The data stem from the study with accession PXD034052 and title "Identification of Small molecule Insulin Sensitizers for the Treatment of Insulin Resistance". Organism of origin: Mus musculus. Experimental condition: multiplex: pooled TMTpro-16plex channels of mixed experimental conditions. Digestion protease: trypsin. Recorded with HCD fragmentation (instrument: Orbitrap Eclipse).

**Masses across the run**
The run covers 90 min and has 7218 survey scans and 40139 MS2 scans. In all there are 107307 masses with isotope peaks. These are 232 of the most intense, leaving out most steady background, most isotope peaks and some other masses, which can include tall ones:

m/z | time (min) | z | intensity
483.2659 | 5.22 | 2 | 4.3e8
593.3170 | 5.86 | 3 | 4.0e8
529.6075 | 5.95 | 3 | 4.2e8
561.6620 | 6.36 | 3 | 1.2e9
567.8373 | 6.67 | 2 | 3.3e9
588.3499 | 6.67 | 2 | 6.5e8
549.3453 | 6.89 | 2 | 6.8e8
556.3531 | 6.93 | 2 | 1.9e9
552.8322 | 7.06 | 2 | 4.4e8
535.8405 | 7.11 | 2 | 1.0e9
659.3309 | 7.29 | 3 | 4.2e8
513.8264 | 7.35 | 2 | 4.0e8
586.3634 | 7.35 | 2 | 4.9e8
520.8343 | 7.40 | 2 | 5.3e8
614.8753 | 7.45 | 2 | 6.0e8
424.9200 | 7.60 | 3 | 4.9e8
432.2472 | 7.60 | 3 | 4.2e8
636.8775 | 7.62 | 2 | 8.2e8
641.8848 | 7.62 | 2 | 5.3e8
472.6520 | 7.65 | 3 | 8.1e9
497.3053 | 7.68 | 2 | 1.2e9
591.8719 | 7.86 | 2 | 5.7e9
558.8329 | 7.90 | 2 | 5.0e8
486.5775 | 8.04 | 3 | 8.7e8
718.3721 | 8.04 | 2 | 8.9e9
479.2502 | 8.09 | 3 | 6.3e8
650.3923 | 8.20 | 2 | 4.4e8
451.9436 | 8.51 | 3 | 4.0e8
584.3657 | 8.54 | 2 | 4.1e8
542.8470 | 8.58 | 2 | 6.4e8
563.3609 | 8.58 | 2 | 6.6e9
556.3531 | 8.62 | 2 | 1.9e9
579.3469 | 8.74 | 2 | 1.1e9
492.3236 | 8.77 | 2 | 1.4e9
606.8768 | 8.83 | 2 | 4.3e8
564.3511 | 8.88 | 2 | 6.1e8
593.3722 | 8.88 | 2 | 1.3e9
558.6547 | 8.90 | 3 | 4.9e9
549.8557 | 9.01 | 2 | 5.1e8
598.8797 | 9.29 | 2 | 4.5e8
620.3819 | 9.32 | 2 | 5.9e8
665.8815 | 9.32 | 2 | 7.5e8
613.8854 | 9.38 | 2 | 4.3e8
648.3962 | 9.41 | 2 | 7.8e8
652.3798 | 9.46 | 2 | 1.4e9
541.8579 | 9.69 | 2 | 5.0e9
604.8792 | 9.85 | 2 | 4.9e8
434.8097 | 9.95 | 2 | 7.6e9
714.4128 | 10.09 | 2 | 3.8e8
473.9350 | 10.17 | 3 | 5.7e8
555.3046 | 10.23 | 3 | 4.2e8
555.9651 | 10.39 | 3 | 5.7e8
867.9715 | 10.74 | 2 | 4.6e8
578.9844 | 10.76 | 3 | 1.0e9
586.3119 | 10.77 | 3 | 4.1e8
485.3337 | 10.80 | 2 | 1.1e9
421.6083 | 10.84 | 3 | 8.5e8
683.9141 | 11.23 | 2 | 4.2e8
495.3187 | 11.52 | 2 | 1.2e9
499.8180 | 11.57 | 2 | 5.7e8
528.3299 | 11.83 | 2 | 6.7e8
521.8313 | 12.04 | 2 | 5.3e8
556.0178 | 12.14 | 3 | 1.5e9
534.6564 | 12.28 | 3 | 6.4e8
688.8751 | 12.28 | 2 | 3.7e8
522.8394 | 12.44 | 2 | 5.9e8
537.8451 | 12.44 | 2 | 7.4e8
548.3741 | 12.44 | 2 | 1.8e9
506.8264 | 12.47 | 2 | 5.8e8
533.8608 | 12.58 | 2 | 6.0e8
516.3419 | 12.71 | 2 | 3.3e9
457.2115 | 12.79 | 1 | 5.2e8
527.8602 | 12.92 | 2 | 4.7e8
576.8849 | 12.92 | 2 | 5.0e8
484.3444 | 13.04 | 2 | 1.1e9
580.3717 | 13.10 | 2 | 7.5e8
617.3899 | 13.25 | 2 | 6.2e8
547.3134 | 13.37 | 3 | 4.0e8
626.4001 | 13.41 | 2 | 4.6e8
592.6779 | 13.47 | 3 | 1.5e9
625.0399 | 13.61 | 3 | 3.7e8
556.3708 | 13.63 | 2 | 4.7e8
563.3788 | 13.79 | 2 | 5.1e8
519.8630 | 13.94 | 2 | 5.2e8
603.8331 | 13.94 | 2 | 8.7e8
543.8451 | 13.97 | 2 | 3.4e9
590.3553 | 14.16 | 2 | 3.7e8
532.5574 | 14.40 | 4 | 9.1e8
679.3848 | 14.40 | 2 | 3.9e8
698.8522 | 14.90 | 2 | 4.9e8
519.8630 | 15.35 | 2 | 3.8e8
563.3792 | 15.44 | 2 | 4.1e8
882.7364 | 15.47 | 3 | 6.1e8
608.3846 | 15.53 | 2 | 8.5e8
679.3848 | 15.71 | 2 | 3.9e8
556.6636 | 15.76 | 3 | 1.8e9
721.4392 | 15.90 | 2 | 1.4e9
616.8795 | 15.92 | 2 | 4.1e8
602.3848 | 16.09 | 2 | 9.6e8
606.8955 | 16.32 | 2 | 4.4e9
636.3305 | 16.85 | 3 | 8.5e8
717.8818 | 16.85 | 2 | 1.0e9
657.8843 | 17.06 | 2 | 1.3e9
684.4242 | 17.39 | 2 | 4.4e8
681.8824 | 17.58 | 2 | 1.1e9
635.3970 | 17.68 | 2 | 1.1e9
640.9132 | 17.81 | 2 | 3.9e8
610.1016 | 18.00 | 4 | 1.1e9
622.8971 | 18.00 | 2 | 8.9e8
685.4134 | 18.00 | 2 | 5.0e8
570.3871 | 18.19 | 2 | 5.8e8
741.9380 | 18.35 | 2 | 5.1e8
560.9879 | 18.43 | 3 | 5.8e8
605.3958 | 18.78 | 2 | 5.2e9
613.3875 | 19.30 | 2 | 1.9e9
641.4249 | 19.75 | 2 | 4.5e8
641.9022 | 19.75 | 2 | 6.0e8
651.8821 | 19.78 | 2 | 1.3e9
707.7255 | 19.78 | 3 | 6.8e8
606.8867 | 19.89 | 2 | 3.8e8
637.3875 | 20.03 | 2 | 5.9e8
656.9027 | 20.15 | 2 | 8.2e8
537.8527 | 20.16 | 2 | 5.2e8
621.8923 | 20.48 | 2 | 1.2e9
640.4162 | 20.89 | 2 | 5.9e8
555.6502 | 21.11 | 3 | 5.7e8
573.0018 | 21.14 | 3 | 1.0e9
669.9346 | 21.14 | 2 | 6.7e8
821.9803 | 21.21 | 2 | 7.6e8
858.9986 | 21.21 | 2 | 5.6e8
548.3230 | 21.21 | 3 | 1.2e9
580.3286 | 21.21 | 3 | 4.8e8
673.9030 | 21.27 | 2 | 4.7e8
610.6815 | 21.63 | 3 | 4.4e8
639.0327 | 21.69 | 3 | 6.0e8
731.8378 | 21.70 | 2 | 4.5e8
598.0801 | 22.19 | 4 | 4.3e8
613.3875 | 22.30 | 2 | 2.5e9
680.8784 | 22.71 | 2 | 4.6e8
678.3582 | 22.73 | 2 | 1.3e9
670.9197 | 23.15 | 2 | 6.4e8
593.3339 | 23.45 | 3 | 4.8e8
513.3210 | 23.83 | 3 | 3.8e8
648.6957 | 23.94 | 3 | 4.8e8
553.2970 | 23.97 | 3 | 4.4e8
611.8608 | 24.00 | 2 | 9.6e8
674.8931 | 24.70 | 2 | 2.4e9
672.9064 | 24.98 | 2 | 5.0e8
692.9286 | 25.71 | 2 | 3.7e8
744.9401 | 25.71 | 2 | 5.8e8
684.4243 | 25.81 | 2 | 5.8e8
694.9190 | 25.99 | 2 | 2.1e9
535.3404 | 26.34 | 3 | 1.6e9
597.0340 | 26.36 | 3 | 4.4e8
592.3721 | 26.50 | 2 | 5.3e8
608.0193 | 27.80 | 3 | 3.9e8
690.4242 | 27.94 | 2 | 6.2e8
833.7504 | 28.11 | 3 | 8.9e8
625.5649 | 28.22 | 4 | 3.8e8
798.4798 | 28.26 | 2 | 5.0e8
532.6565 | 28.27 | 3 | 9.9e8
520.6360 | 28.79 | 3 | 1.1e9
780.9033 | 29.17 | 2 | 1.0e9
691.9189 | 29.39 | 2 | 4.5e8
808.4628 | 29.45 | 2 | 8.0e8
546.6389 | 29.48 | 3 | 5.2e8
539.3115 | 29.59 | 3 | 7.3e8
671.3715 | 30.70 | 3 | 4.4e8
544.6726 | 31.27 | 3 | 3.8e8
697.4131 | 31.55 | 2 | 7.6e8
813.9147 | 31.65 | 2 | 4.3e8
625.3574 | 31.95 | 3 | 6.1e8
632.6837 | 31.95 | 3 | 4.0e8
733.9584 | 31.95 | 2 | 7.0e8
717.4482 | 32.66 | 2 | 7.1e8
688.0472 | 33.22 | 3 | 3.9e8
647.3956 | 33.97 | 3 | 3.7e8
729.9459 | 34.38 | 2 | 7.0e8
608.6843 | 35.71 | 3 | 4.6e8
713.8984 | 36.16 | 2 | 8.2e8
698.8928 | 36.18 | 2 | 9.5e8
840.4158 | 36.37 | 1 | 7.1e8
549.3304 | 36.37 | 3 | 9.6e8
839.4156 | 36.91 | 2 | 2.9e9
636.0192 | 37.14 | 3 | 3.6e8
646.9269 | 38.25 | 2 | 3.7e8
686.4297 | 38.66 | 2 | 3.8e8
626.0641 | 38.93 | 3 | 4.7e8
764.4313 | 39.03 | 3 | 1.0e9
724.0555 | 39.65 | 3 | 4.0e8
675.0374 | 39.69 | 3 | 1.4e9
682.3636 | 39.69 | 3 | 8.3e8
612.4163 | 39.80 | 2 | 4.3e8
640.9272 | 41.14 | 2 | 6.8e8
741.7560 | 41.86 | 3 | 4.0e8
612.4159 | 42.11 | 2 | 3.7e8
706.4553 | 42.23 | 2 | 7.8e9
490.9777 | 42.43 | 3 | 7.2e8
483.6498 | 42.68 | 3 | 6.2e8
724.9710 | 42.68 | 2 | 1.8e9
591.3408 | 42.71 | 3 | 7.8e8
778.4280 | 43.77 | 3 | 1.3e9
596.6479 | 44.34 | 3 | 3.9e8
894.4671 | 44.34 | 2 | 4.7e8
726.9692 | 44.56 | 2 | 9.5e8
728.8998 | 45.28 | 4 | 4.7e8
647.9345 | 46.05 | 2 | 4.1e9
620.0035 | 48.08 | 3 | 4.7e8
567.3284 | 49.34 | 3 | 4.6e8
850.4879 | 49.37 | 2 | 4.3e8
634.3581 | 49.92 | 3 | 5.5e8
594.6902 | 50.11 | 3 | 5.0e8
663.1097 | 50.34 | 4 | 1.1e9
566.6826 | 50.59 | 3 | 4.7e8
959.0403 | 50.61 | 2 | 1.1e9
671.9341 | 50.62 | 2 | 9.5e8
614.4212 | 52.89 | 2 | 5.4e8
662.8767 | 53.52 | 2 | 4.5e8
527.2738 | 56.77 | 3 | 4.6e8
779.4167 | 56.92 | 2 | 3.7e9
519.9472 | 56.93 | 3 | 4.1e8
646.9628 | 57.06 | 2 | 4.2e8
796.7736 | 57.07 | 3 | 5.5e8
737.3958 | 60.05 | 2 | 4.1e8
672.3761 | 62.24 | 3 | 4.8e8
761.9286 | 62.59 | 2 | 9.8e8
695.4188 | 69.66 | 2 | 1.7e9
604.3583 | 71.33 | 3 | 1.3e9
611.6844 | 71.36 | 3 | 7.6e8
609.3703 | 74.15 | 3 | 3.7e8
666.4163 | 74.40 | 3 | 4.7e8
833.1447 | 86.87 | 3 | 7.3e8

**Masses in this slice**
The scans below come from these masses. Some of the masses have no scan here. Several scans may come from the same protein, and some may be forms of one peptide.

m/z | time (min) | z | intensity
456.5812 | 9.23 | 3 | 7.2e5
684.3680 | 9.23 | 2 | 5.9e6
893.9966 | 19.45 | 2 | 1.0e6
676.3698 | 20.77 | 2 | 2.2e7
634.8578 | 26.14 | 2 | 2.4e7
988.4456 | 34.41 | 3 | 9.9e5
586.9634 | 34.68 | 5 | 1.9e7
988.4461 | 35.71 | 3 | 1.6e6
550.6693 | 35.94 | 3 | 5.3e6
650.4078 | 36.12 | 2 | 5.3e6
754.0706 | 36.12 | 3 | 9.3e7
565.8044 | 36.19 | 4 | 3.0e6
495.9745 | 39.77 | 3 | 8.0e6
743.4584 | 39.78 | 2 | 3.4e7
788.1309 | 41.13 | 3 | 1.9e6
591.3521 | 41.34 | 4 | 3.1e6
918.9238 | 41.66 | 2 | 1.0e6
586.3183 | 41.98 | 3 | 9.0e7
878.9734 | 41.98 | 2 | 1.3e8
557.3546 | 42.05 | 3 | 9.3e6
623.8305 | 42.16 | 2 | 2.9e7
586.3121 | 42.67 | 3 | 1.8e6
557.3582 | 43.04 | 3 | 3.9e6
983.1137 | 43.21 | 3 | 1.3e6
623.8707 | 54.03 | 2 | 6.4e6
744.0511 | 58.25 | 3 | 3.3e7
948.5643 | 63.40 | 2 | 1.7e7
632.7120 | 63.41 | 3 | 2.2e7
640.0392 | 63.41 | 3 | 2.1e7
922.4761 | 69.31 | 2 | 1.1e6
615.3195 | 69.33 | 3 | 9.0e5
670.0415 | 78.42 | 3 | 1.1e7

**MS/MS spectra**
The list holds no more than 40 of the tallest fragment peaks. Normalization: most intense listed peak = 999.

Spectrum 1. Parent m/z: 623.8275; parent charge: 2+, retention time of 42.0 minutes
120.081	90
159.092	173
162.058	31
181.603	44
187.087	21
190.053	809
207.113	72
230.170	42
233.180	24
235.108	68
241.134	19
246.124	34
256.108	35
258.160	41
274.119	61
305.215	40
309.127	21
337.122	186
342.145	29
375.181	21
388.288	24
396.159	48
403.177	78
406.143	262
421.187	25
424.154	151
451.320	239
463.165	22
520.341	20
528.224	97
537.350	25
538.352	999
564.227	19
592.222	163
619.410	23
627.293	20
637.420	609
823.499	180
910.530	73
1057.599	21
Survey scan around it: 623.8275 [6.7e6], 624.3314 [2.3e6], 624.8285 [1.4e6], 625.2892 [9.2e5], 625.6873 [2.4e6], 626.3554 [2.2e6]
Peptide call: (ac)-M(ox)FSWVSK(tmtpro)
Assignment confidence: almost certain, 99%
Protein: EH domain-containing protein 1 (Ehd1, Q9WVK4)
Fragment matches:
451.320  y1
538.352  y2
637.420  y3
823.499  y4
910.530  y5
1057.599  y6
190.053  b1
337.122  b2
424.154  b3
520.341  y2-H2O
619.410  y3-H2O
406.143  b3-H2O
592.222  b4-H2O
162.058  a1
309.127  a2
396.159  a3
207.113  int FS-CO
235.108  int FS
246.124  int SW-CO
256.108  int SW-H2O
274.119  int SW
403.177  int FSW-H2O
421.187  int FSW
120.081  imm. F
159.092  imm. W
305.215  cleaved tag

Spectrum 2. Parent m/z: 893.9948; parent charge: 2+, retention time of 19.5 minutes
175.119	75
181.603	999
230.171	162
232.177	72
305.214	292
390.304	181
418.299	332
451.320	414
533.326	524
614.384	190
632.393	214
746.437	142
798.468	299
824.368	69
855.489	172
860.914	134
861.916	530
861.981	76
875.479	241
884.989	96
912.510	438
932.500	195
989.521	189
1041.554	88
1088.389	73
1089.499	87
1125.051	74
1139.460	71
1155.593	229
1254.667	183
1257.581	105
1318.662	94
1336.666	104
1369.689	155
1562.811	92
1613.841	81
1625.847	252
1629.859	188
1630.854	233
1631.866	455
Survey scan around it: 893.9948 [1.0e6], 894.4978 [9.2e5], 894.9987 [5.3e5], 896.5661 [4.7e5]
Peptide call: (tmtpro)-IDVNEGGPSYK(tmtpro)
Assignment confidence: almost certain, 99%
Protein: Phospholipase A-2-activating protein (Plaa, P27612)
Fragment matches:
451.320  y1
614.384  y2
798.468  y4
855.489  y5
912.510  y6
1041.554  y7
1155.593  y8
1254.667  y9
1369.689  y10
418.299  b1
533.326  b2
632.393  b3
746.437  b4
875.479  b5
932.500  b6
989.521  b7
1336.666  b10
1318.662  b10-H2O
390.304  a1
884.989  precursor-H2O++
305.214  cleaved tag

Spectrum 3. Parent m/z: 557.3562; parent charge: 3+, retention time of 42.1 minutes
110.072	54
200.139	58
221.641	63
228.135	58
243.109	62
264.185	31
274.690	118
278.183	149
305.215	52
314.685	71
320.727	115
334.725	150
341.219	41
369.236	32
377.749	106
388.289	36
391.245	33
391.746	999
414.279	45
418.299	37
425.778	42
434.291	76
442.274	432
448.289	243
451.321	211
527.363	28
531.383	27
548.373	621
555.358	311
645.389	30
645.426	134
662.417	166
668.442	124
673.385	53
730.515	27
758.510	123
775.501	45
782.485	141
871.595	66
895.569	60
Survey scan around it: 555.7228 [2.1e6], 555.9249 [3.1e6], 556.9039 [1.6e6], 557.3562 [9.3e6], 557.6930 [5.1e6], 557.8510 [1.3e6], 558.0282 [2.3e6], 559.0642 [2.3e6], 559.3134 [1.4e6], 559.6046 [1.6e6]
Peptide call: (tmtpro)-HLINLLNPK(tmtpro)
Assignment confidence: highly likely, 90%
Protein: Phospholipase A-2-activating protein (Plaa, P27612)
Fragment matches:
451.321  y1
548.373  y2
274.690  y2++
662.417  y3
775.501  y4
442.274  b1
221.641  b1++
555.358  b2
278.183  b2++
668.442  b3
334.725  b3++
782.485  b4
391.746  b4++
895.569  b5
448.289  b5++
434.291  y1-NH3
645.389  y3-NH3
414.279  a1
527.363  a2
200.139  int IN-CO
228.135  int IN
341.219  int LIN
110.072  imm. H
305.215  cleaved tag

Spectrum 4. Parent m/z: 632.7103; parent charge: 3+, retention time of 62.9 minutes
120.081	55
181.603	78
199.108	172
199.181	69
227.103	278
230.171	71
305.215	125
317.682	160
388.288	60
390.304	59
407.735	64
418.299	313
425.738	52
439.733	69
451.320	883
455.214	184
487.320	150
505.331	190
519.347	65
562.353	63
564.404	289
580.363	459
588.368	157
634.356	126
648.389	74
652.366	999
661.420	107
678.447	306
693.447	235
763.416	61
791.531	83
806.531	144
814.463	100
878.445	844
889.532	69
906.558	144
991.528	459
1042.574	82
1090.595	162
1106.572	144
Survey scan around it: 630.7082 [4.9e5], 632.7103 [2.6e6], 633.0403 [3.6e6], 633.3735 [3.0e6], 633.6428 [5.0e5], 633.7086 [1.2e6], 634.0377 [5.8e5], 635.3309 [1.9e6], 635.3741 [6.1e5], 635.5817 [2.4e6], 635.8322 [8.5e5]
Peptide call: (tmtpro)-LTEDDLVLLEK(tmtpro)
Assignment confidence: almost certain, 99%
Protein: Phospholipase A-2-activating protein (Plaa, P27612)
Fragment matches:
451.320  y1
580.363  y2
693.447  y3
806.531  y4
418.299  b1
519.347  b2
648.389  b3
763.416  b4
878.445  b5
991.528  b6
1090.595  b7
562.353  y2-H2O
390.304  a1
305.215  cleaved tag
Probably mixed in: (tmtpro)-ISM(ox)PEIDLNLK(tmtpro), 3+, precursor 633.04. Ions: b2 505.331, y2 564.404, b3 652.366, y3 678.447, y4 791.531, y5 906.558, b7 1106.572

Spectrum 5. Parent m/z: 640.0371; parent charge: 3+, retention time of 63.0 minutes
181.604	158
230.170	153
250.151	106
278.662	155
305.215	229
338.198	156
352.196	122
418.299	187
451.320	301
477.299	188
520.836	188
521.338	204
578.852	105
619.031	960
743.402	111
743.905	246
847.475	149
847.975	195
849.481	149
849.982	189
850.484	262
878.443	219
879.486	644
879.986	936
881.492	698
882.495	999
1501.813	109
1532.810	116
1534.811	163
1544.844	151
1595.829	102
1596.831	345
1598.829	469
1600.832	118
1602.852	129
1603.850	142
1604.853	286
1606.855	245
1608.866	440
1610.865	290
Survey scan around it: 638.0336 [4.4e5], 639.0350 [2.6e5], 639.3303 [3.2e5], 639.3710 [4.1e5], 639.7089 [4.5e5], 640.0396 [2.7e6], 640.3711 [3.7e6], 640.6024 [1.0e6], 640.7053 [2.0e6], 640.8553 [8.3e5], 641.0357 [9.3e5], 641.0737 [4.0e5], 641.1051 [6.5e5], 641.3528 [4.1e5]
Peptide call: not identified

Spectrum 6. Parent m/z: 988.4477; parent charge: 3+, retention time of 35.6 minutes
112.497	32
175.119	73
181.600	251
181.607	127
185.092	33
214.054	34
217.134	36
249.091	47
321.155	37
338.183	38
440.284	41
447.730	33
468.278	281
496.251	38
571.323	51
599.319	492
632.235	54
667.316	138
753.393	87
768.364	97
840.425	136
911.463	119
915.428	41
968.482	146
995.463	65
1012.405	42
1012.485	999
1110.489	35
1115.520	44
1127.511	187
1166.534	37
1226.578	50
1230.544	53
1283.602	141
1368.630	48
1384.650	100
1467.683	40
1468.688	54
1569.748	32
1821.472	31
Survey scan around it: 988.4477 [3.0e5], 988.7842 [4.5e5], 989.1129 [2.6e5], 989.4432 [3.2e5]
Peptide call: (tmtpro)-YMPGSAGM(ox)DTTM(ox)TGVDPFTGNSAYR
Assignment confidence: almost certain, 99%
Protein: Phospholipase A-2-activating protein (Plaa, P27612)
Fragment matches:
175.119  y1
338.183  y2
496.251  y4
667.316  y6
768.364  y7
915.428  y8
1012.485  y9
1127.511  y10
1226.578  y11
1283.602  y12
1384.650  y13
468.278  b1
599.319  b2
753.393  b4
840.425  b5
911.463  b6
968.482  b7
1115.520  b8
1230.544  b9
321.155  y2-NH3
995.463  y9-NH3
1110.489  y10-NH3
1467.683  y14-CH4SO
440.284  a1
571.323  a2
249.091  int TM(ox)
1468.688  y14-CH4SO isotope

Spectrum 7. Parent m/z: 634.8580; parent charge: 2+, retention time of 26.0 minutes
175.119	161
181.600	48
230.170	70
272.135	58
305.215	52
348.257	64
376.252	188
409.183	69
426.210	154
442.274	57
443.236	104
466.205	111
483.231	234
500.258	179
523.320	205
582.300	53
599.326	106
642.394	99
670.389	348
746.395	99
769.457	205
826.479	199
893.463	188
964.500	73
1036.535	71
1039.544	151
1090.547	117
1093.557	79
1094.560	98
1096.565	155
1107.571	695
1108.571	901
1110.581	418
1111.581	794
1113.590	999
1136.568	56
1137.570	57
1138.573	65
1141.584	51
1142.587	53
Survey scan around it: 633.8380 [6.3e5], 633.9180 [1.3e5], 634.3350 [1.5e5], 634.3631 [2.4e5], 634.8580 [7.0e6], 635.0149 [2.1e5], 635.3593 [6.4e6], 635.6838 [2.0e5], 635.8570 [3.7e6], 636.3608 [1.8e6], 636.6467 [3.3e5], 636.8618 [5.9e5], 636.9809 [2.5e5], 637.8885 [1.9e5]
Peptide call: (tmtpro)-AFFVGPGNR
Assignment confidence: almost certain, 99%
Protein: Fumarylacetoacetase (Fah, P35505)
Fragment matches:
175.119  y1
443.236  y4
500.258  y5
599.326  y6
746.395  y7
893.463  y8
376.252  b1
523.320  b2
670.389  b3
769.457  b4
826.479  b5
272.135  y2-NH3
426.210  y4-NH3
483.231  y5-NH3
582.300  y6-NH3
348.257  a1
642.394  a3
305.215  cleaved tag

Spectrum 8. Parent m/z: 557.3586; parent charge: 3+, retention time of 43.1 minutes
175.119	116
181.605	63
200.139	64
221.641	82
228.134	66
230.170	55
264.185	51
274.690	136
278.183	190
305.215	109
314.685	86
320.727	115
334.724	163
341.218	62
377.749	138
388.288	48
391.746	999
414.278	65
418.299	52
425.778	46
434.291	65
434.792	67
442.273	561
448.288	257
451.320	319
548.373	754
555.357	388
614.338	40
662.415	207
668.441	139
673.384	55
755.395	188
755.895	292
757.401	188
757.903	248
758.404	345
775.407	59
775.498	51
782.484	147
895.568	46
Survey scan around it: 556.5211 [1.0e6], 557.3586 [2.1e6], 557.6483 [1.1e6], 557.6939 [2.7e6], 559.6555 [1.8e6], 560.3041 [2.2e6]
Same precursor as scan 3. Recurring here: scan 3's b4++, b5, b5++, y1, y2, y2++, y3 and y4.
Peptide call: (tmtpro)-HLINLLNPK(tmtpro)
Assignment confidence: almost certain, 99%
Protein: Phospholipase A-2-activating protein (Plaa, P27612)
Fragment matches:
451.320  y1
548.373  y2
274.690  y2++
662.415  y3
775.498  y4
442.273  b1
221.641  b1++
555.357  b2
278.183  b2++
668.441  b3
334.724  b3++
782.484  b4
391.746  b4++
895.568  b5
448.288  b5++
434.291  y1-NH3
414.278  a1
200.139  int IN-CO
228.134  int IN
341.218  int LIN
305.215  cleaved tag

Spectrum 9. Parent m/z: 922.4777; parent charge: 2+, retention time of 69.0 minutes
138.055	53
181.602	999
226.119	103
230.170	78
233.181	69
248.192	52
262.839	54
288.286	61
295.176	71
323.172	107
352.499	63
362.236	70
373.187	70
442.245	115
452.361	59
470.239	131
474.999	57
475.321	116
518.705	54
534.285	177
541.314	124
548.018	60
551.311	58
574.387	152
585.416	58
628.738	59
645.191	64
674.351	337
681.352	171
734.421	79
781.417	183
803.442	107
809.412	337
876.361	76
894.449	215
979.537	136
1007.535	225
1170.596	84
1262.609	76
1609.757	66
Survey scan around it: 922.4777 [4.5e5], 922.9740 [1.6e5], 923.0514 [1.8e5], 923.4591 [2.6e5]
Peptide call: (tmtpro)-GLVC(cam)C(cam)LYPPGAFVS
Assignment confidence: almost certain, 99%
Protein: Phospholipase A-2-activating protein (Plaa, P27612)
Fragment matches:
674.351  y7
362.236  b1
475.321  b2
574.387  b3
734.421  b4
894.449  b5
1007.535  b6
1170.596  b7
979.537  a6
226.119  int PGA
323.172  int PPGA
373.187  int LVC(cam)
470.239  int PPGAF

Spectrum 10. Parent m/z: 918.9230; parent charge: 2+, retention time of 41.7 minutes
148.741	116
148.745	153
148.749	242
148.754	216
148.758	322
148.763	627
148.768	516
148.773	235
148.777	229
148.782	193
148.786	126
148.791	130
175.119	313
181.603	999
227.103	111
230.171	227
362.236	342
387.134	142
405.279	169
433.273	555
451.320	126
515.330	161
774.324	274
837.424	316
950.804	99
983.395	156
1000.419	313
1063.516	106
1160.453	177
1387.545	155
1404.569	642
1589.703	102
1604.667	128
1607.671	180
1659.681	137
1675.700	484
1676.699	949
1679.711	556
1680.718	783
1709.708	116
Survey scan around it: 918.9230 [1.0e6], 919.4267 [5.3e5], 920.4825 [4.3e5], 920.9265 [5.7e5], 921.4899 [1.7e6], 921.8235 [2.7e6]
Peptide call: (tmtpro)-GAPFC(cam)PEC(cam)YFER
Assignment confidence: almost certain, 99%
Protein: Transforming growth factor beta-1-induced transcript 1 protein (Tgfb1i1, Q62219)
Fragment matches:
175.119  y1
774.324  y5
1000.419  y7
1160.453  y8
1404.569  y10
362.236  b1
433.273  b2
837.424  b5
1063.516  b7
983.395  y7-NH3
1387.545  y10-NH3
405.279  a2
387.134  int C(cam)PE

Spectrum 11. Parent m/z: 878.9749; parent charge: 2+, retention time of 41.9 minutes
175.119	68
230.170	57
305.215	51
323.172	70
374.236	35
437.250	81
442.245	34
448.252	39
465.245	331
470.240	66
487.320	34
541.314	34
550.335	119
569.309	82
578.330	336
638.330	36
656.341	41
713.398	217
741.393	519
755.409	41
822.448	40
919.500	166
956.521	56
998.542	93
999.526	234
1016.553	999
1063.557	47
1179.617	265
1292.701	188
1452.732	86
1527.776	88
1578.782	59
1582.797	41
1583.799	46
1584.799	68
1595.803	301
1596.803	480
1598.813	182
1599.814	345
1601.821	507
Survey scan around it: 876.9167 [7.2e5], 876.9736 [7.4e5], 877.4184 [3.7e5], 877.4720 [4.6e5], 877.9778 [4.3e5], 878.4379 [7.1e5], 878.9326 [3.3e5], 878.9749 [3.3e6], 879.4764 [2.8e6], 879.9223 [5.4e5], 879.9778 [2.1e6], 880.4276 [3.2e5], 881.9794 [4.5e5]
Peptide call: (tmtpro)-C(cam)LYPPGAFVSVSR
Assignment confidence: almost certain, 99%
Protein: Phospholipase A-2-activating protein (Plaa, P27612)
Fragment matches:
175.119  y1
448.252  y4
822.448  y8
919.500  y9
1016.553  y10
1179.617  y11
1292.701  y12
465.245  b1
578.330  b2
741.393  b3
1063.557  b7
998.542  y10-H2O
999.526  y10-NH3
437.250  a1
550.335  a2
713.398  a3
323.172  int PPGA
470.240  int PPGAF
569.309  int PPGAFV
305.215  cleaved tag

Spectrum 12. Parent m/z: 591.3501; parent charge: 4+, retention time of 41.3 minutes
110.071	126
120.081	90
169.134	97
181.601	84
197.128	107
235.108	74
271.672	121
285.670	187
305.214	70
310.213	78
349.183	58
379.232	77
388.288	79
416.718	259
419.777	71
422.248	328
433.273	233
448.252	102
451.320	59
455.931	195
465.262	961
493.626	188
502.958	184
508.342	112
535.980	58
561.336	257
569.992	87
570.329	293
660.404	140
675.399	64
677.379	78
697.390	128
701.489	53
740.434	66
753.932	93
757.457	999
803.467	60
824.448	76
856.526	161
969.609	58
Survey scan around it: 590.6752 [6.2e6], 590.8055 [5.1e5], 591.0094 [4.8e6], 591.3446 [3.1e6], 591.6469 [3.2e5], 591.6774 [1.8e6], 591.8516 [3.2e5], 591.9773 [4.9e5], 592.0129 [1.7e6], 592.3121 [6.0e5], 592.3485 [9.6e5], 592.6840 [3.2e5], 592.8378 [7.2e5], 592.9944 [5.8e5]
Peptide call: (tmtpro)-AGHFDK(tmtpro)EIVPVLVSSR
Assignment confidence: almost certain, 99%
Protein: Acetyl-CoA acetyltransferase, cytosolic (Acat2, Q8CAY6)
Fragment matches:
349.183  y3
448.252  y4
561.336  y5
660.404  y6
757.457  y7
379.232  y7++
856.526  y8
969.609  y9
433.273  b2
570.329  b3
285.670  b3++
416.718  b5++
422.248  b6+++
697.390  b7++
465.262  b7+++
753.932  b8++
502.958  b8+++
803.467  b9++
535.980  b9+++
740.434  y7-NH3
169.134  int VP-CO
197.128  int VP
310.213  int IVP
677.379  int DK(tmtpro)E
824.448  int FDK(tmtpro)E
110.071  imm. H
120.081  imm. F
305.214  cleaved tag

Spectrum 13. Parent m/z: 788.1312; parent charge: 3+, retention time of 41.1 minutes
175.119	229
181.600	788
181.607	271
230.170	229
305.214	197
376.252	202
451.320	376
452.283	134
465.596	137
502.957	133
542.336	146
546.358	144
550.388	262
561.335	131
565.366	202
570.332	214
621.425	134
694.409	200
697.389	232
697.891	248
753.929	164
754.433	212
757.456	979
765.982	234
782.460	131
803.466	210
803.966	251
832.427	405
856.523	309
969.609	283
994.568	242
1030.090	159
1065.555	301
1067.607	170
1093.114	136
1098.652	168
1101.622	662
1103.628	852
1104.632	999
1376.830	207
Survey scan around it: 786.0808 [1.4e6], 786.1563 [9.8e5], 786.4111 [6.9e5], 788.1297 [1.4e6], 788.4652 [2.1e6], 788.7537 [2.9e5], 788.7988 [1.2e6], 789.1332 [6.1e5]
Same neutral mass as scan 12, at another charge and at about the same time. Recurring here: scan 12's b3, b7++, b8++, b9++, y5, y7, y8 and y9.
Peptide call: (tmtpro)-AGHFDK(tmtpro)EIVPVLVSSR
Assignment confidence: almost certain, 99%
Protein: Acetyl-CoA acetyltransferase, cytosolic (Acat2, Q8CAY6)
Fragment matches:
175.119  y1
561.335  y5
757.456  y7
856.523  y8
969.609  y9
1098.652  y10
765.982  y11++
376.252  b1
570.332  b3
832.427  b5
697.389  b7++
753.929  b8++
803.466  b9++
542.336  a3
782.460  precursor-NH3+++
305.214  cleaved tag
697.891  b7++ isotope
754.433  b8++ isotope
803.966  b9++ isotope

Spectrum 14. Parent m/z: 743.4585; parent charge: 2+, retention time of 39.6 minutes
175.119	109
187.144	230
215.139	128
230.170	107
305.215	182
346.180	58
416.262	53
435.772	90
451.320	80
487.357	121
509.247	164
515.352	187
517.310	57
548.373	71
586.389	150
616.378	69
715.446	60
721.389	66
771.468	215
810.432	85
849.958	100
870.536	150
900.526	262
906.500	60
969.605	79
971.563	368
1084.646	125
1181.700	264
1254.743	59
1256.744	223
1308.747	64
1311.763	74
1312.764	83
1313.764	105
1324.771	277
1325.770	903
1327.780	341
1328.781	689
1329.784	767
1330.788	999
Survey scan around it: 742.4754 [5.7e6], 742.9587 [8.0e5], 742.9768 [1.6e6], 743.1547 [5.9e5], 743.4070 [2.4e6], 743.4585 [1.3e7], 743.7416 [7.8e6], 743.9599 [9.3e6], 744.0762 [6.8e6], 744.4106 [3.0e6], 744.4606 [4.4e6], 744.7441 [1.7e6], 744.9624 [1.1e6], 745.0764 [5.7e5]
Peptide call: (tmtpro)-PIAGQVVTALGR
Assignment confidence: almost certain, 99%
Protein: Transforming growth factor beta-1-induced transcript 1 protein (Tgfb1i1, Q62219)
Fragment matches:
175.119  y1
416.262  y4
517.310  y5
616.378  y6
715.446  y7
900.526  y9
971.563  y10
1084.646  y11
515.352  b2
586.389  b3
771.468  b5
870.536  b6
969.605  b7
487.357  a2
305.215  cleaved tag

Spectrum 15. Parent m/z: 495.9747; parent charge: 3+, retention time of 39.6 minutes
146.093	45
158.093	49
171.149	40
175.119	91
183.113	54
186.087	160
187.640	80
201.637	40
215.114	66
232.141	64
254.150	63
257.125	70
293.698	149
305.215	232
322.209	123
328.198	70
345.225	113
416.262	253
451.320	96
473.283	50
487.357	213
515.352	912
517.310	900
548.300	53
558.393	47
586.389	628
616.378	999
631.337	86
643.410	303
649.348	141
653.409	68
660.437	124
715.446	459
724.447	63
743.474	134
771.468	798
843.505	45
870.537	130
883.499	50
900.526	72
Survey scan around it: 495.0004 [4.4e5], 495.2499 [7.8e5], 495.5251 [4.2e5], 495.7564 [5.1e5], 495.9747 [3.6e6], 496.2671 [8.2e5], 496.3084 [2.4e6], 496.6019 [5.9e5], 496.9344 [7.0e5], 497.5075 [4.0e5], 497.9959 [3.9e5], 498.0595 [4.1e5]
Same neutral mass as scan 14, at another charge and at about the same time. Shared peaks include scan 14's b5, b6, y1, y4, y5, y6, y7 and y9.
Peptide call: (tmtpro)-PIAGQVVTALGR
Assignment confidence: almost certain, 99%
Protein: Transforming growth factor beta-1-induced transcript 1 protein (Tgfb1i1, Q62219)
Fragment matches:
175.119  y1
232.141  y2
345.225  y3
416.262  y4
517.310  y5
616.378  y6
715.446  y7
843.505  y8
900.526  y9
515.352  b2
586.389  b3
643.410  b4
771.468  b5
870.537  b6
158.093  y1-NH3
215.114  y2-NH3
328.198  y3-NH3
883.499  y9-NH3
487.357  a2
558.393  a3
743.474  a5
186.087  int GQ
257.125  int AGQ
305.215  cleaved tag

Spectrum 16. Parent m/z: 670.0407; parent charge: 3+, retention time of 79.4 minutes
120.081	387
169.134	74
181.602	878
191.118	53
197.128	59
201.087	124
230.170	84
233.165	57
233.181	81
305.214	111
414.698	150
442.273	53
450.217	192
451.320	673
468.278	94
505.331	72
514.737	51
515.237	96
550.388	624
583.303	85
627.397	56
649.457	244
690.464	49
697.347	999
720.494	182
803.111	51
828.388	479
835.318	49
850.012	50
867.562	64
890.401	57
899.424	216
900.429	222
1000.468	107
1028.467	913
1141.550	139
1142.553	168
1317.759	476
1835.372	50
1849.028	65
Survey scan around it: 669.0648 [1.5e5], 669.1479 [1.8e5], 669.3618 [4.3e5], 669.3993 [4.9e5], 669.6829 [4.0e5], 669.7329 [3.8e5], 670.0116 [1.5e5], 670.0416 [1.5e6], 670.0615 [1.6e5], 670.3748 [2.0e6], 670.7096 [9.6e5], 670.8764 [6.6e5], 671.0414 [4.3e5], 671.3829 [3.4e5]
Peptide call: (tmtpro)-YDNMAELFAVVK(tmtpro)
Assignment confidence: almost certain, 99%
Protein: Vacuolar protein sorting-associated protein 28 homolog (Vps28, Q9D1C8)
Fragment matches:
451.320  y1
550.388  y2
649.457  y3
720.494  y4
867.562  y5
468.278  b1
583.303  b2
697.347  b3
828.388  b4
899.424  b5
1028.467  b6
1141.550  b7
1000.468  a6
201.087  int AE
120.081  imm. F
305.214  cleaved tag
900.429  b5 isotope
1142.553  b7 isotope

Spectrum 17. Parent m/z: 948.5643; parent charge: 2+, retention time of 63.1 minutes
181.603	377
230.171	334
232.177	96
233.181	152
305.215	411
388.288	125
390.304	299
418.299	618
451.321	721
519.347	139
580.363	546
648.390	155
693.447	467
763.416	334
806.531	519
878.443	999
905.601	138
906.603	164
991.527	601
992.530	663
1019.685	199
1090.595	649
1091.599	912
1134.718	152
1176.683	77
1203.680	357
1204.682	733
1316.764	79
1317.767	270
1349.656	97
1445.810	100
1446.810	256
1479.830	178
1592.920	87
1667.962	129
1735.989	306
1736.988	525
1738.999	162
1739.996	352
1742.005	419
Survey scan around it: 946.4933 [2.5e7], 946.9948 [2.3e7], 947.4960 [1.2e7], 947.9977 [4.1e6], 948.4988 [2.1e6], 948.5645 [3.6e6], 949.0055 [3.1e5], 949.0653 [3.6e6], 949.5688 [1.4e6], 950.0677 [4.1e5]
The same neutral mass as scan 4, at another charge and at about the same time. The peaks in common include that scan's b4, b5, b6, b7, y1, y2, y3 and y4.
Peptide call: (tmtpro)-LTEDDLVLLEK(tmtpro)
Assignment confidence: almost certain, 99%
Protein: Phospholipase A-2-activating protein (Plaa, P27612)
Fragment matches:
451.321  y1
580.363  y2
693.447  y3
806.531  y4
905.601  y5
418.299  b1
519.347  b2
648.390  b3
763.416  b4
878.443  b5
991.527  b6
1090.595  b7
1203.680  b8
1316.764  b9
1445.810  b10
390.304  a1
305.215  cleaved tag
992.530  b6 isotope

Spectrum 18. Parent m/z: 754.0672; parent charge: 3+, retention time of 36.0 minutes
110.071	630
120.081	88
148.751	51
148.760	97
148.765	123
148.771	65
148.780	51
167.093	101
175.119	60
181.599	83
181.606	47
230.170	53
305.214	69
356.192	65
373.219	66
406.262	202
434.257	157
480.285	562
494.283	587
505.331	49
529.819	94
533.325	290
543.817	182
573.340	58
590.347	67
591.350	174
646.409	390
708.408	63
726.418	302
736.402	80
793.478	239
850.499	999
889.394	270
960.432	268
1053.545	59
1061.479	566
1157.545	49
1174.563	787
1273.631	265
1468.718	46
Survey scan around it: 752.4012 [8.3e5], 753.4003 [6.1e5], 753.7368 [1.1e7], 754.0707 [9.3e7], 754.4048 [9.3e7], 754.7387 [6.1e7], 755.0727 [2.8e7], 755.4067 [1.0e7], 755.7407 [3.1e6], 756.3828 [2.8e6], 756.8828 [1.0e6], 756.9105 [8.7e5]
Peptide call: (tmtpro)-EVIFGHVLTAGC(cam)GQNPTR
Assignment confidence: almost certain, 99%
Protein: Acetyl-CoA acetyltransferase, cytosolic (Acat2, Q8CAY6)
Fragment matches:
175.119  y1
373.219  y3
889.394  y8
960.432  y9
1061.479  y10
1174.563  y11
1273.631  y12
434.257  b1
533.325  b2
646.409  b3
793.478  b4
850.499  b5
494.283  b6++
543.817  b7++
356.192  y3-NH3
1157.545  y11-NH3
591.350  b8-H2O++
406.262  a1
505.331  a2
110.071  imm. H
120.081  imm. F
305.214  cleaved tag

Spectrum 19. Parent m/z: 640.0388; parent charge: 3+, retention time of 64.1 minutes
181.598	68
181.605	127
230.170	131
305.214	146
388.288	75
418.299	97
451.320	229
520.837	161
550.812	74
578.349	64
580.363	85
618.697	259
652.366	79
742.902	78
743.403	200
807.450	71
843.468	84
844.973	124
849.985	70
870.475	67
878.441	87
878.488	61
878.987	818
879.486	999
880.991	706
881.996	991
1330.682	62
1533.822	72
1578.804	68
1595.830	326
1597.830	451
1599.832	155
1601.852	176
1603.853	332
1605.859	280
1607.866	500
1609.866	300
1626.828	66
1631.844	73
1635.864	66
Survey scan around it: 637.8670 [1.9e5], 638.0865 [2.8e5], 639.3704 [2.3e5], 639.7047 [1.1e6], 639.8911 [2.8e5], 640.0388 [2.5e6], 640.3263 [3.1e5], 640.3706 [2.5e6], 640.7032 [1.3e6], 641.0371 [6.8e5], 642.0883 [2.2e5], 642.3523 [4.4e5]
Peptide call: unknown

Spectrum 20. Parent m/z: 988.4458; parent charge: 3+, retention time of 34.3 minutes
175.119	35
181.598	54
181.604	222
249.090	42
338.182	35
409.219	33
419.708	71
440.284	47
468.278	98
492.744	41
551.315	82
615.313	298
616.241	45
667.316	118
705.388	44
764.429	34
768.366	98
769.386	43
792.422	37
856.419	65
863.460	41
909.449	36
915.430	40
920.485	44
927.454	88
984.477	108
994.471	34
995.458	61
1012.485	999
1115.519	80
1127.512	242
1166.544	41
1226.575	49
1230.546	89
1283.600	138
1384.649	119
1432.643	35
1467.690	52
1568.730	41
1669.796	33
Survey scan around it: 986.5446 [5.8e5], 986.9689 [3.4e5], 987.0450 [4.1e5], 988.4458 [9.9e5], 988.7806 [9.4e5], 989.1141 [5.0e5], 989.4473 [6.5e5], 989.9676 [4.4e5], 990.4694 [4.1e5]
Same precursor as scan 6. A modification may sit on another residue here, which would move the fragments between the two sites. Recurring here: scan 6's y6, y7, y8, y9, y10, y11, y12 and y13.
Peptide call: (tmtpro)-YM(ox)PGSAGMDTTM(ox)TGVDPFTGNSAYR
Assignment confidence: almost certain, 99%
Protein: Phospholipase A-2-activating protein (Plaa, P27612)
Fragment matches:
175.119  y1
338.182  y2
409.219  y3
667.316  y6
768.366  y7
915.430  y8
1012.485  y9
1127.512  y10
1226.575  y11
1283.600  y12
1384.649  y13
468.278  b1
615.313  b2
769.386  b4
856.419  b5
927.454  b6
984.477  b7
1115.519  b8
1230.546  b9
1432.643  b11
994.471  y9-H2O
995.458  y9-NH3
1467.690  y14-CH4SO
1568.730  y15-CH4SO
551.315  b2-CH4SO
705.388  b4-CH4SO
792.422  b5-CH4SO
863.460  b6-CH4SO
909.449  b6-H2O
920.485  b7-CH4SO
1166.544  b9-CH4SO
440.284  a1
249.090  int TM(ox)

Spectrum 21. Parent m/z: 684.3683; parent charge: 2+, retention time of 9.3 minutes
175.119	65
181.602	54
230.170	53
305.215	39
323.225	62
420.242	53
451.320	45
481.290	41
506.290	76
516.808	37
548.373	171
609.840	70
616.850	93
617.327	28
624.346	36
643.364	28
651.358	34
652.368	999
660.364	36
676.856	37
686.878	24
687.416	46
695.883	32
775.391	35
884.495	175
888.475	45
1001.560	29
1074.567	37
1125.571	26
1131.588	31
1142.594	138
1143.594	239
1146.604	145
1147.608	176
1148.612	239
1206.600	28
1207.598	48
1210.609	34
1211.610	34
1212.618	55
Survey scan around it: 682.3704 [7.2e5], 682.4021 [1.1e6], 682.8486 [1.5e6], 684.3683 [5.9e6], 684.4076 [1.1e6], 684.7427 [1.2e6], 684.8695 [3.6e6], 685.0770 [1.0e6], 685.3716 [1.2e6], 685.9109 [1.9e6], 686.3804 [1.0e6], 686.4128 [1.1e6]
Peptide call: (tmtpro)-DNM(ox)ASLIQR
Assignment confidence: highly likely, 90%
Protein: 2-aminoethanethiol dioxygenase (Ado, Q6PDY2)
Fragment matches:
175.119  y1
687.416  y6
420.242  b1
884.495  y8-CH4SO
775.391  b5-CH4SO
888.475  b6-CH4SO
1001.560  b7-CH4SO
506.290  a2
652.368  precursor-CH4SO++
305.215  cleaved tag

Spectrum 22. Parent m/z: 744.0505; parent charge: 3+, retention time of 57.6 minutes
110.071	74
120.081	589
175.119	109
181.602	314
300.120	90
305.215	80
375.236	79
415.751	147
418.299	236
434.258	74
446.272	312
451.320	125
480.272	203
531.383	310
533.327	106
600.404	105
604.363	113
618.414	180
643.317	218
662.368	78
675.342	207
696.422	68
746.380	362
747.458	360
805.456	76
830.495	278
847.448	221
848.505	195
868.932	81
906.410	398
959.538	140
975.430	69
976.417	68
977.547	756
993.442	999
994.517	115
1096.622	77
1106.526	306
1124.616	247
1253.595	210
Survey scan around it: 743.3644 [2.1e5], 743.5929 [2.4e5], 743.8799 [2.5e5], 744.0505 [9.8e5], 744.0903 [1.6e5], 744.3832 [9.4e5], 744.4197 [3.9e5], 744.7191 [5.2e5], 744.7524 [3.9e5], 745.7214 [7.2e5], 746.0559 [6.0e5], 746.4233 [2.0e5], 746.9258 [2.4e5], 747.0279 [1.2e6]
Peptide call: (tmtpro)-ILSETEFLSC(cam)ANDASIR
Assignment confidence: almost certain, 99%
Protein: Phospholipase A-2-activating protein (Plaa, P27612)
Fragment matches:
175.119  y1
375.236  y3
446.272  y4
675.342  y6
746.380  y7
906.410  y8
993.442  y9
1106.526  y10
1253.595  y11
418.299  b1
531.383  b2
618.414  b3
747.458  b4
848.505  b5
977.547  b6
1124.616  b7
975.430  y9-H2O
976.417  y9-NH3
600.404  b3-H2O
830.495  b5-H2O
959.538  b6-H2O
1096.622  a7
120.081  imm. F
305.215  cleaved tag

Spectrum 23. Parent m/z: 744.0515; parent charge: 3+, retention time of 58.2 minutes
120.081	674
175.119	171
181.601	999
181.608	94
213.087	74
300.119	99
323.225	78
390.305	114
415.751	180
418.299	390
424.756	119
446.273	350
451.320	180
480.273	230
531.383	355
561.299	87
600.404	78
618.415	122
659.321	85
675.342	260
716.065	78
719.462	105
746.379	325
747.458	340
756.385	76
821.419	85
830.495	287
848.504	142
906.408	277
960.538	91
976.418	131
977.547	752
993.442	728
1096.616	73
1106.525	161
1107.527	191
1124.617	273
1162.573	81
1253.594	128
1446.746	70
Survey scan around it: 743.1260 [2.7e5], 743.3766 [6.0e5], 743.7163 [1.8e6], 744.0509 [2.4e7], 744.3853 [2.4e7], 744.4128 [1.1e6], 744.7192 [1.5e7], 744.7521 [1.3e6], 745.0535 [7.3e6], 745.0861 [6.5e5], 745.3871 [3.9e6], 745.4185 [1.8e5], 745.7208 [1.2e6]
The same precursor as scan 22. The peaks in common include scan 22's y1, y4, y6, y7, y8, y9, y10 and y11.
Peptide call: (tmtpro)-ILSETEFLSC(cam)ANDASIR
Assignment confidence: almost certain, 99%
Protein: Phospholipase A-2-activating protein (Plaa, P27612)
Fragment matches:
175.119  y1
446.273  y4
561.299  y5
675.342  y6
746.379  y7
906.408  y8
993.442  y9
1106.525  y10
1253.594  y11
418.299  b1
531.383  b2
618.415  b3
747.458  b4
848.504  b5
977.547  b6
1124.617  b7
976.418  y9-NH3
600.404  b3-H2O
830.495  b5-H2O
390.305  a1
719.462  a4
1096.616  a7
120.081  imm. F
1107.527  y10 isotope

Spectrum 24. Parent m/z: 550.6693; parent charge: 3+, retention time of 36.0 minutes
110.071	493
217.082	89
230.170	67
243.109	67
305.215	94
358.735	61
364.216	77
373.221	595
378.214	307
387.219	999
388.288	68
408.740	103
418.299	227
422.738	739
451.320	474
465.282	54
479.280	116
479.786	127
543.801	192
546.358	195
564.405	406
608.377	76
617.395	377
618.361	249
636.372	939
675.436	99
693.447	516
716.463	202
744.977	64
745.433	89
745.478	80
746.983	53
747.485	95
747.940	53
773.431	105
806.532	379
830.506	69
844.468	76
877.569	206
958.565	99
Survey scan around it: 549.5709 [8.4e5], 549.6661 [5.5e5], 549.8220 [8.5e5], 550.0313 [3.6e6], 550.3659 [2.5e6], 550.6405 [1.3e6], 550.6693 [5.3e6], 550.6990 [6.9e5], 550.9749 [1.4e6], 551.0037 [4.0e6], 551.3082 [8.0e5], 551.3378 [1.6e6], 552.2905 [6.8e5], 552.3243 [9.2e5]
Peptide call: (tmtpro)-LMSHAIELK(tmtpro)
Assignment confidence: almost certain, 99%
Protein: Phospholipase A-2-activating protein (Plaa, P27612)
Fragment matches:
451.320  y1
564.405  y2
693.447  y3
806.532  y4
877.569  y5
418.299  b1
636.372  b3
773.431  b4
387.219  b4++
844.468  b5
422.738  b5++
479.280  b6++
543.801  b7++
675.436  y3-H2O
618.361  b3-H2O
378.214  b4-H2O++
608.377  a3
745.433  a4
110.071  imm. H
305.215  cleaved tag
479.786  b6++ isotope

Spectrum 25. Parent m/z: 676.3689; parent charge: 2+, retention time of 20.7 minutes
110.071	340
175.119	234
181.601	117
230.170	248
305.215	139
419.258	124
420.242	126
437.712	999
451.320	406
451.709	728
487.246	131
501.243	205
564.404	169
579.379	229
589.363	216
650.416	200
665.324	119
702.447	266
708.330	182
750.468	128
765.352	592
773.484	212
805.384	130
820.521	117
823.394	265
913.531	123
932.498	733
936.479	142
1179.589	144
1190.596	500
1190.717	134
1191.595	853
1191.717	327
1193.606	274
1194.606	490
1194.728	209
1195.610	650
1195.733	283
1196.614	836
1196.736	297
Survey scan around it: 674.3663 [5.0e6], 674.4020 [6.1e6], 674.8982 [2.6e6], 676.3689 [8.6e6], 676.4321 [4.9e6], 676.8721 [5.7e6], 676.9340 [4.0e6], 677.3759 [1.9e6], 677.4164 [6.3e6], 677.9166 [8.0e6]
Peptide call: (tmtpro)-DNMASLIQR
Assignment confidence: highly likely, 90%
Protein: 2-aminoethanethiol dioxygenase (Ado, Q6PDY2)
Fragment matches:
175.119  y1
932.498  y8
420.242  b1
665.324  b3
823.394  b5
936.479  b6
805.384  b5-H2O
305.215  cleaved tag

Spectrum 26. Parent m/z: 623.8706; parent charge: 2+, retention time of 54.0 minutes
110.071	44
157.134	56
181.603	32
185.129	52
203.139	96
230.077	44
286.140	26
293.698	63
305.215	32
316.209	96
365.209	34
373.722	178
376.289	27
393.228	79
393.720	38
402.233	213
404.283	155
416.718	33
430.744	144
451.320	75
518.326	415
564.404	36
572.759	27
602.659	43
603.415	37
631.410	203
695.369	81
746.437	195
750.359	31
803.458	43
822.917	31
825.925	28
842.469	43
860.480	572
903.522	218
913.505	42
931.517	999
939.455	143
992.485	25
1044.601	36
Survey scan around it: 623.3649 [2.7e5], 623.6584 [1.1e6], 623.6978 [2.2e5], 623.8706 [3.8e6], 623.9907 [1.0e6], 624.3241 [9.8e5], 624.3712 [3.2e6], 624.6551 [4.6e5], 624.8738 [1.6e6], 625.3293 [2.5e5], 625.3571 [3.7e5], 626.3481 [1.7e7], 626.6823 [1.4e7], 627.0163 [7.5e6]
Peptide call: (tmtpro)-VNIDGGAIAL
Assignment confidence: almost certain, 99%
Protein: Acetyl-CoA acetyltransferase, cytosolic (Acat2, Q8CAY6)
Fragment matches:
203.139  y2
404.283  b1
518.326  b2
631.410  b3
746.437  b4
803.458  b5
860.480  b6
931.517  b7
1044.601  b8
185.129  y2-H2O
842.469  b6-H2O
913.505  b7-H2O
376.289  a1
603.415  a3
903.522  a7
230.077  int DGG
286.140  int IDG
305.215  cleaved tag

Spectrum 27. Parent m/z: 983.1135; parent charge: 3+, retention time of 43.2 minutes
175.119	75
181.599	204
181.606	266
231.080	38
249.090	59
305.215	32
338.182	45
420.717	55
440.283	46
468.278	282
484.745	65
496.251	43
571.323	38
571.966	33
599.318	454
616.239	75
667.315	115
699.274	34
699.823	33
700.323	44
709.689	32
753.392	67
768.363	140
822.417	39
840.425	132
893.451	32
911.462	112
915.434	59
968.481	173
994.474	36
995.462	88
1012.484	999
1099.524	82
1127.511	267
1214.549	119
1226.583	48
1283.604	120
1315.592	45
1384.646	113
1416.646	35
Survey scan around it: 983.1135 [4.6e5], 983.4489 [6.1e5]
Relative to scan 20, the neutral mass is about 16.00 Da lighter. Shared peaks include scan 20's y6, y7, y8, y9, y10, y11, y12 and y13. Shifted by that mass: that scan's b2 to 599.318, b4 to 753.392, b5 to 840.425, b6 to 911.462, b7 to 968.481.
Peptide call: (tmtpro)-YMPGSAGMDTTM(ox)TGVDPFTGNSAYR
Assignment confidence: almost certain, 99%
Protein: Phospholipase A-2-activating protein (Plaa, P27612)
Fragment matches:
175.119  y1
338.182  y2
496.251  y4
667.315  y6
768.363  y7
915.434  y8
1012.484  y9
1127.511  y10
1226.583  y11
1283.604  y12
1384.646  y13
468.278  b1
599.318  b2
753.392  b4
840.425  b5
911.462  b6
968.481  b7
1099.524  b8
1214.549  b9
1315.592  b10
1416.646  b11
994.474  y9-H2O
995.462  y9-NH3
822.417  b5-H2O
893.451  b6-H2O
440.283  a1
571.323  a2
231.080  int TM(ox)-H2O
249.090  int TM(ox)
305.215  cleaved tag

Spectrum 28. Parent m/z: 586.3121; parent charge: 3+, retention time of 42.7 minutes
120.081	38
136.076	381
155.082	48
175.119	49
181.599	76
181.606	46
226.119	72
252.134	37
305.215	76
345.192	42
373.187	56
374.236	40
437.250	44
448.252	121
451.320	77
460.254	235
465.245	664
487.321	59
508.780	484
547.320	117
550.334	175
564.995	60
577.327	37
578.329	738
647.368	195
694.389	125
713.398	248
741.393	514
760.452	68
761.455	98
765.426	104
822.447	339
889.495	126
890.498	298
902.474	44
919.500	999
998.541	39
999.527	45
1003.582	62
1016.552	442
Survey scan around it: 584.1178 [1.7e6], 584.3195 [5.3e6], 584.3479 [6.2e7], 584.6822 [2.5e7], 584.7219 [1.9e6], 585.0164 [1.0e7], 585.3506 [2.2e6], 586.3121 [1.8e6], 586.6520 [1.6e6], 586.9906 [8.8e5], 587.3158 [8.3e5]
The same neutral mass as scan 11, in a different charge state. Shared peaks include that scan's b1, b2, b3, y1, y4, y8, y9 and y10.
Peptide call: (tmtpro)-C(cam)LYPPGAFVSVSR
Assignment confidence: highly likely, 90%
Protein: Phospholipase A-2-activating protein (Plaa, P27612)
Fragment matches:
175.119  y1
448.252  y4
547.320  y5
694.389  y6
765.426  y7
822.447  y8
919.500  y9
460.254  y9++
1016.552  y10
508.780  y10++
465.245  b1
578.329  b2
741.393  b3
902.474  y9-NH3
998.541  y10-H2O
999.527  y10-NH3
437.250  a1
550.334  a2
713.398  a3
155.082  int PG
226.119  int PGA
252.134  int PPG
373.187  int PGAF
120.081  imm. F
136.076  imm. Y
305.215  cleaved tag

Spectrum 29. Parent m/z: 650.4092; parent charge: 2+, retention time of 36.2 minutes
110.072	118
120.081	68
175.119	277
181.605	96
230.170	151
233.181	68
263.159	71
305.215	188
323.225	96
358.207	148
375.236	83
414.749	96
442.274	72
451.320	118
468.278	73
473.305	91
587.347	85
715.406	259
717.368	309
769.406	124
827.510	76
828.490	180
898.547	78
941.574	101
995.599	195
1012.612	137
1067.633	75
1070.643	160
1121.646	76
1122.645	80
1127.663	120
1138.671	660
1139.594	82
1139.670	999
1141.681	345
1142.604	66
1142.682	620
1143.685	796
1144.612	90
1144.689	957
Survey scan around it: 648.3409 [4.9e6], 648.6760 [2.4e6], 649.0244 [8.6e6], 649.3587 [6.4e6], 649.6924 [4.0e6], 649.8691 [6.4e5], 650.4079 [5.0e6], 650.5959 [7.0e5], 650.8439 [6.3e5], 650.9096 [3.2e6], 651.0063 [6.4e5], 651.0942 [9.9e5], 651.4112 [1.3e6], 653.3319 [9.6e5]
Peptide call: (tmtpro)-PANQLLALR
Assignment confidence: almost certain, 99%
Protein: Phospholipase A-2-activating protein (Plaa, P27612)
Fragment matches:
175.119  y1
827.510  y7
898.547  y8
473.305  b2
587.347  b3
715.406  b4
828.490  b5
941.574  b6
1012.612  b7
305.215  cleaved tag

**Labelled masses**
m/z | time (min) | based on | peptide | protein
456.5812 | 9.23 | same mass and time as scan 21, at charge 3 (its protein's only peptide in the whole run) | (tmtpro)-DNM(ox)ASLIQR | Ado (rests on one peptide)
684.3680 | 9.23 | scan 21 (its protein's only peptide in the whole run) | (tmtpro)-DNM(ox)ASLIQR | Ado (rests on one peptide)
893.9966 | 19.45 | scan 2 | (tmtpro)-IDVNEGGPSYK(tmtpro) | Plaa
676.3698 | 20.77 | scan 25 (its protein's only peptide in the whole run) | (tmtpro)-DNMASLIQR | Ado (rests on one peptide)
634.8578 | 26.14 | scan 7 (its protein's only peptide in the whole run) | (tmtpro)-AFFVGPGNR | Fah (rests on one peptide)
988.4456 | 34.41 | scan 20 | (tmtpro)-YM(ox)PGSAGMDTTM(ox)TGVDPFTGNSAYR | Plaa
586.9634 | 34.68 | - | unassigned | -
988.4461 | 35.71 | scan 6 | (tmtpro)-YMPGSAGM(ox)DTTM(ox)TGVDPFTGNSAYR | Plaa
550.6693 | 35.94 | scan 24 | (tmtpro)-LMSHAIELK(tmtpro) | Plaa
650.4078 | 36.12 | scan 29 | (tmtpro)-PANQLLALR | Plaa
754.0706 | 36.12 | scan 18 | (tmtpro)-EVIFGHVLTAGC(cam)GQNPTR | Acat2
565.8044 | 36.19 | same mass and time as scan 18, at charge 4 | (tmtpro)-EVIFGHVLTAGC(cam)GQNPTR | Acat2
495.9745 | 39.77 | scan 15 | (tmtpro)-PIAGQVVTALGR | Tgfb1i1
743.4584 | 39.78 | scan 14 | (tmtpro)-PIAGQVVTALGR | Tgfb1i1
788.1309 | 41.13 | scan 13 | (tmtpro)-AGHFDK(tmtpro)EIVPVLVSSR | Acat2
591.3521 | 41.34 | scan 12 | (tmtpro)-AGHFDK(tmtpro)EIVPVLVSSR | Acat2
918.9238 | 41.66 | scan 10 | (tmtpro)-GAPFC(cam)PEC(cam)YFER | Tgfb1i1
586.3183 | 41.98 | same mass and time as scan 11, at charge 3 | (tmtpro)-C(cam)LYPPGAFVSVSR | Plaa
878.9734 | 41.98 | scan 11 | (tmtpro)-C(cam)LYPPGAFVSVSR | Plaa
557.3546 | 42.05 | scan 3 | (tmtpro)-HLINLLNPK(tmtpro) | Plaa
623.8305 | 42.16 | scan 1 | (ac)-M(ox)FSWVSK(tmtpro) | Ehd1
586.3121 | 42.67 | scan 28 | (tmtpro)-C(cam)LYPPGAFVSVSR | Plaa
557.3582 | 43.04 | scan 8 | (tmtpro)-HLINLLNPK(tmtpro) | Plaa
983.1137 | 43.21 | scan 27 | (tmtpro)-YMPGSAGMDTTM(ox)TGVDPFTGNSAYR | Plaa
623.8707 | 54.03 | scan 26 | (tmtpro)-VNIDGGAIAL | Acat2
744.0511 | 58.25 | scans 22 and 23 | (tmtpro)-ILSETEFLSC(cam)ANDASIR | Plaa
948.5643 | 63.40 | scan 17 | (tmtpro)-LTEDDLVLLEK(tmtpro) | Plaa
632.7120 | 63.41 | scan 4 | (tmtpro)-LTEDDLVLLEK(tmtpro) | Plaa
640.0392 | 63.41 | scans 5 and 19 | unassigned | -
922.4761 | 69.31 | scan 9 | (tmtpro)-GLVC(cam)C(cam)LYPPGAFVS | Plaa
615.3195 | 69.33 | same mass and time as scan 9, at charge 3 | (tmtpro)-GLVC(cam)C(cam)LYPPGAFVS | Plaa
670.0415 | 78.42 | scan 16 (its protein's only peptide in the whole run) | (tmtpro)-YDNMAELFAVVK(tmtpro) | Vps28 (rests on one peptide)

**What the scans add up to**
- Scans 2, 3, 4, 6, 8, 9, 11, 17, 20, 22, 23, 24, 27, 28 and 29: 9 peptides of Phospholipase A-2-activating protein (Plaa, P27612). These scans cover residues 23-39, 199-215, 407-417, 500-524, 568-578, 641-649, 652-660 and 682-690 of its 794 residues.
- Scans 10, 14 and 15: 2 peptides of Transforming growth factor beta-1-induced transcript 1 protein (Tgfb1i1, Q62219). These scans cover residues 234-245 and 271-282 of its 461 residues.
- Scans 12, 13, 18 and 26: 3 peptides of Acetyl-CoA acetyltransferase, cytosolic (Acat2, Q8CAY6). These scans cover residues 54-71, 195-210 and 342-351 of its 397 residues.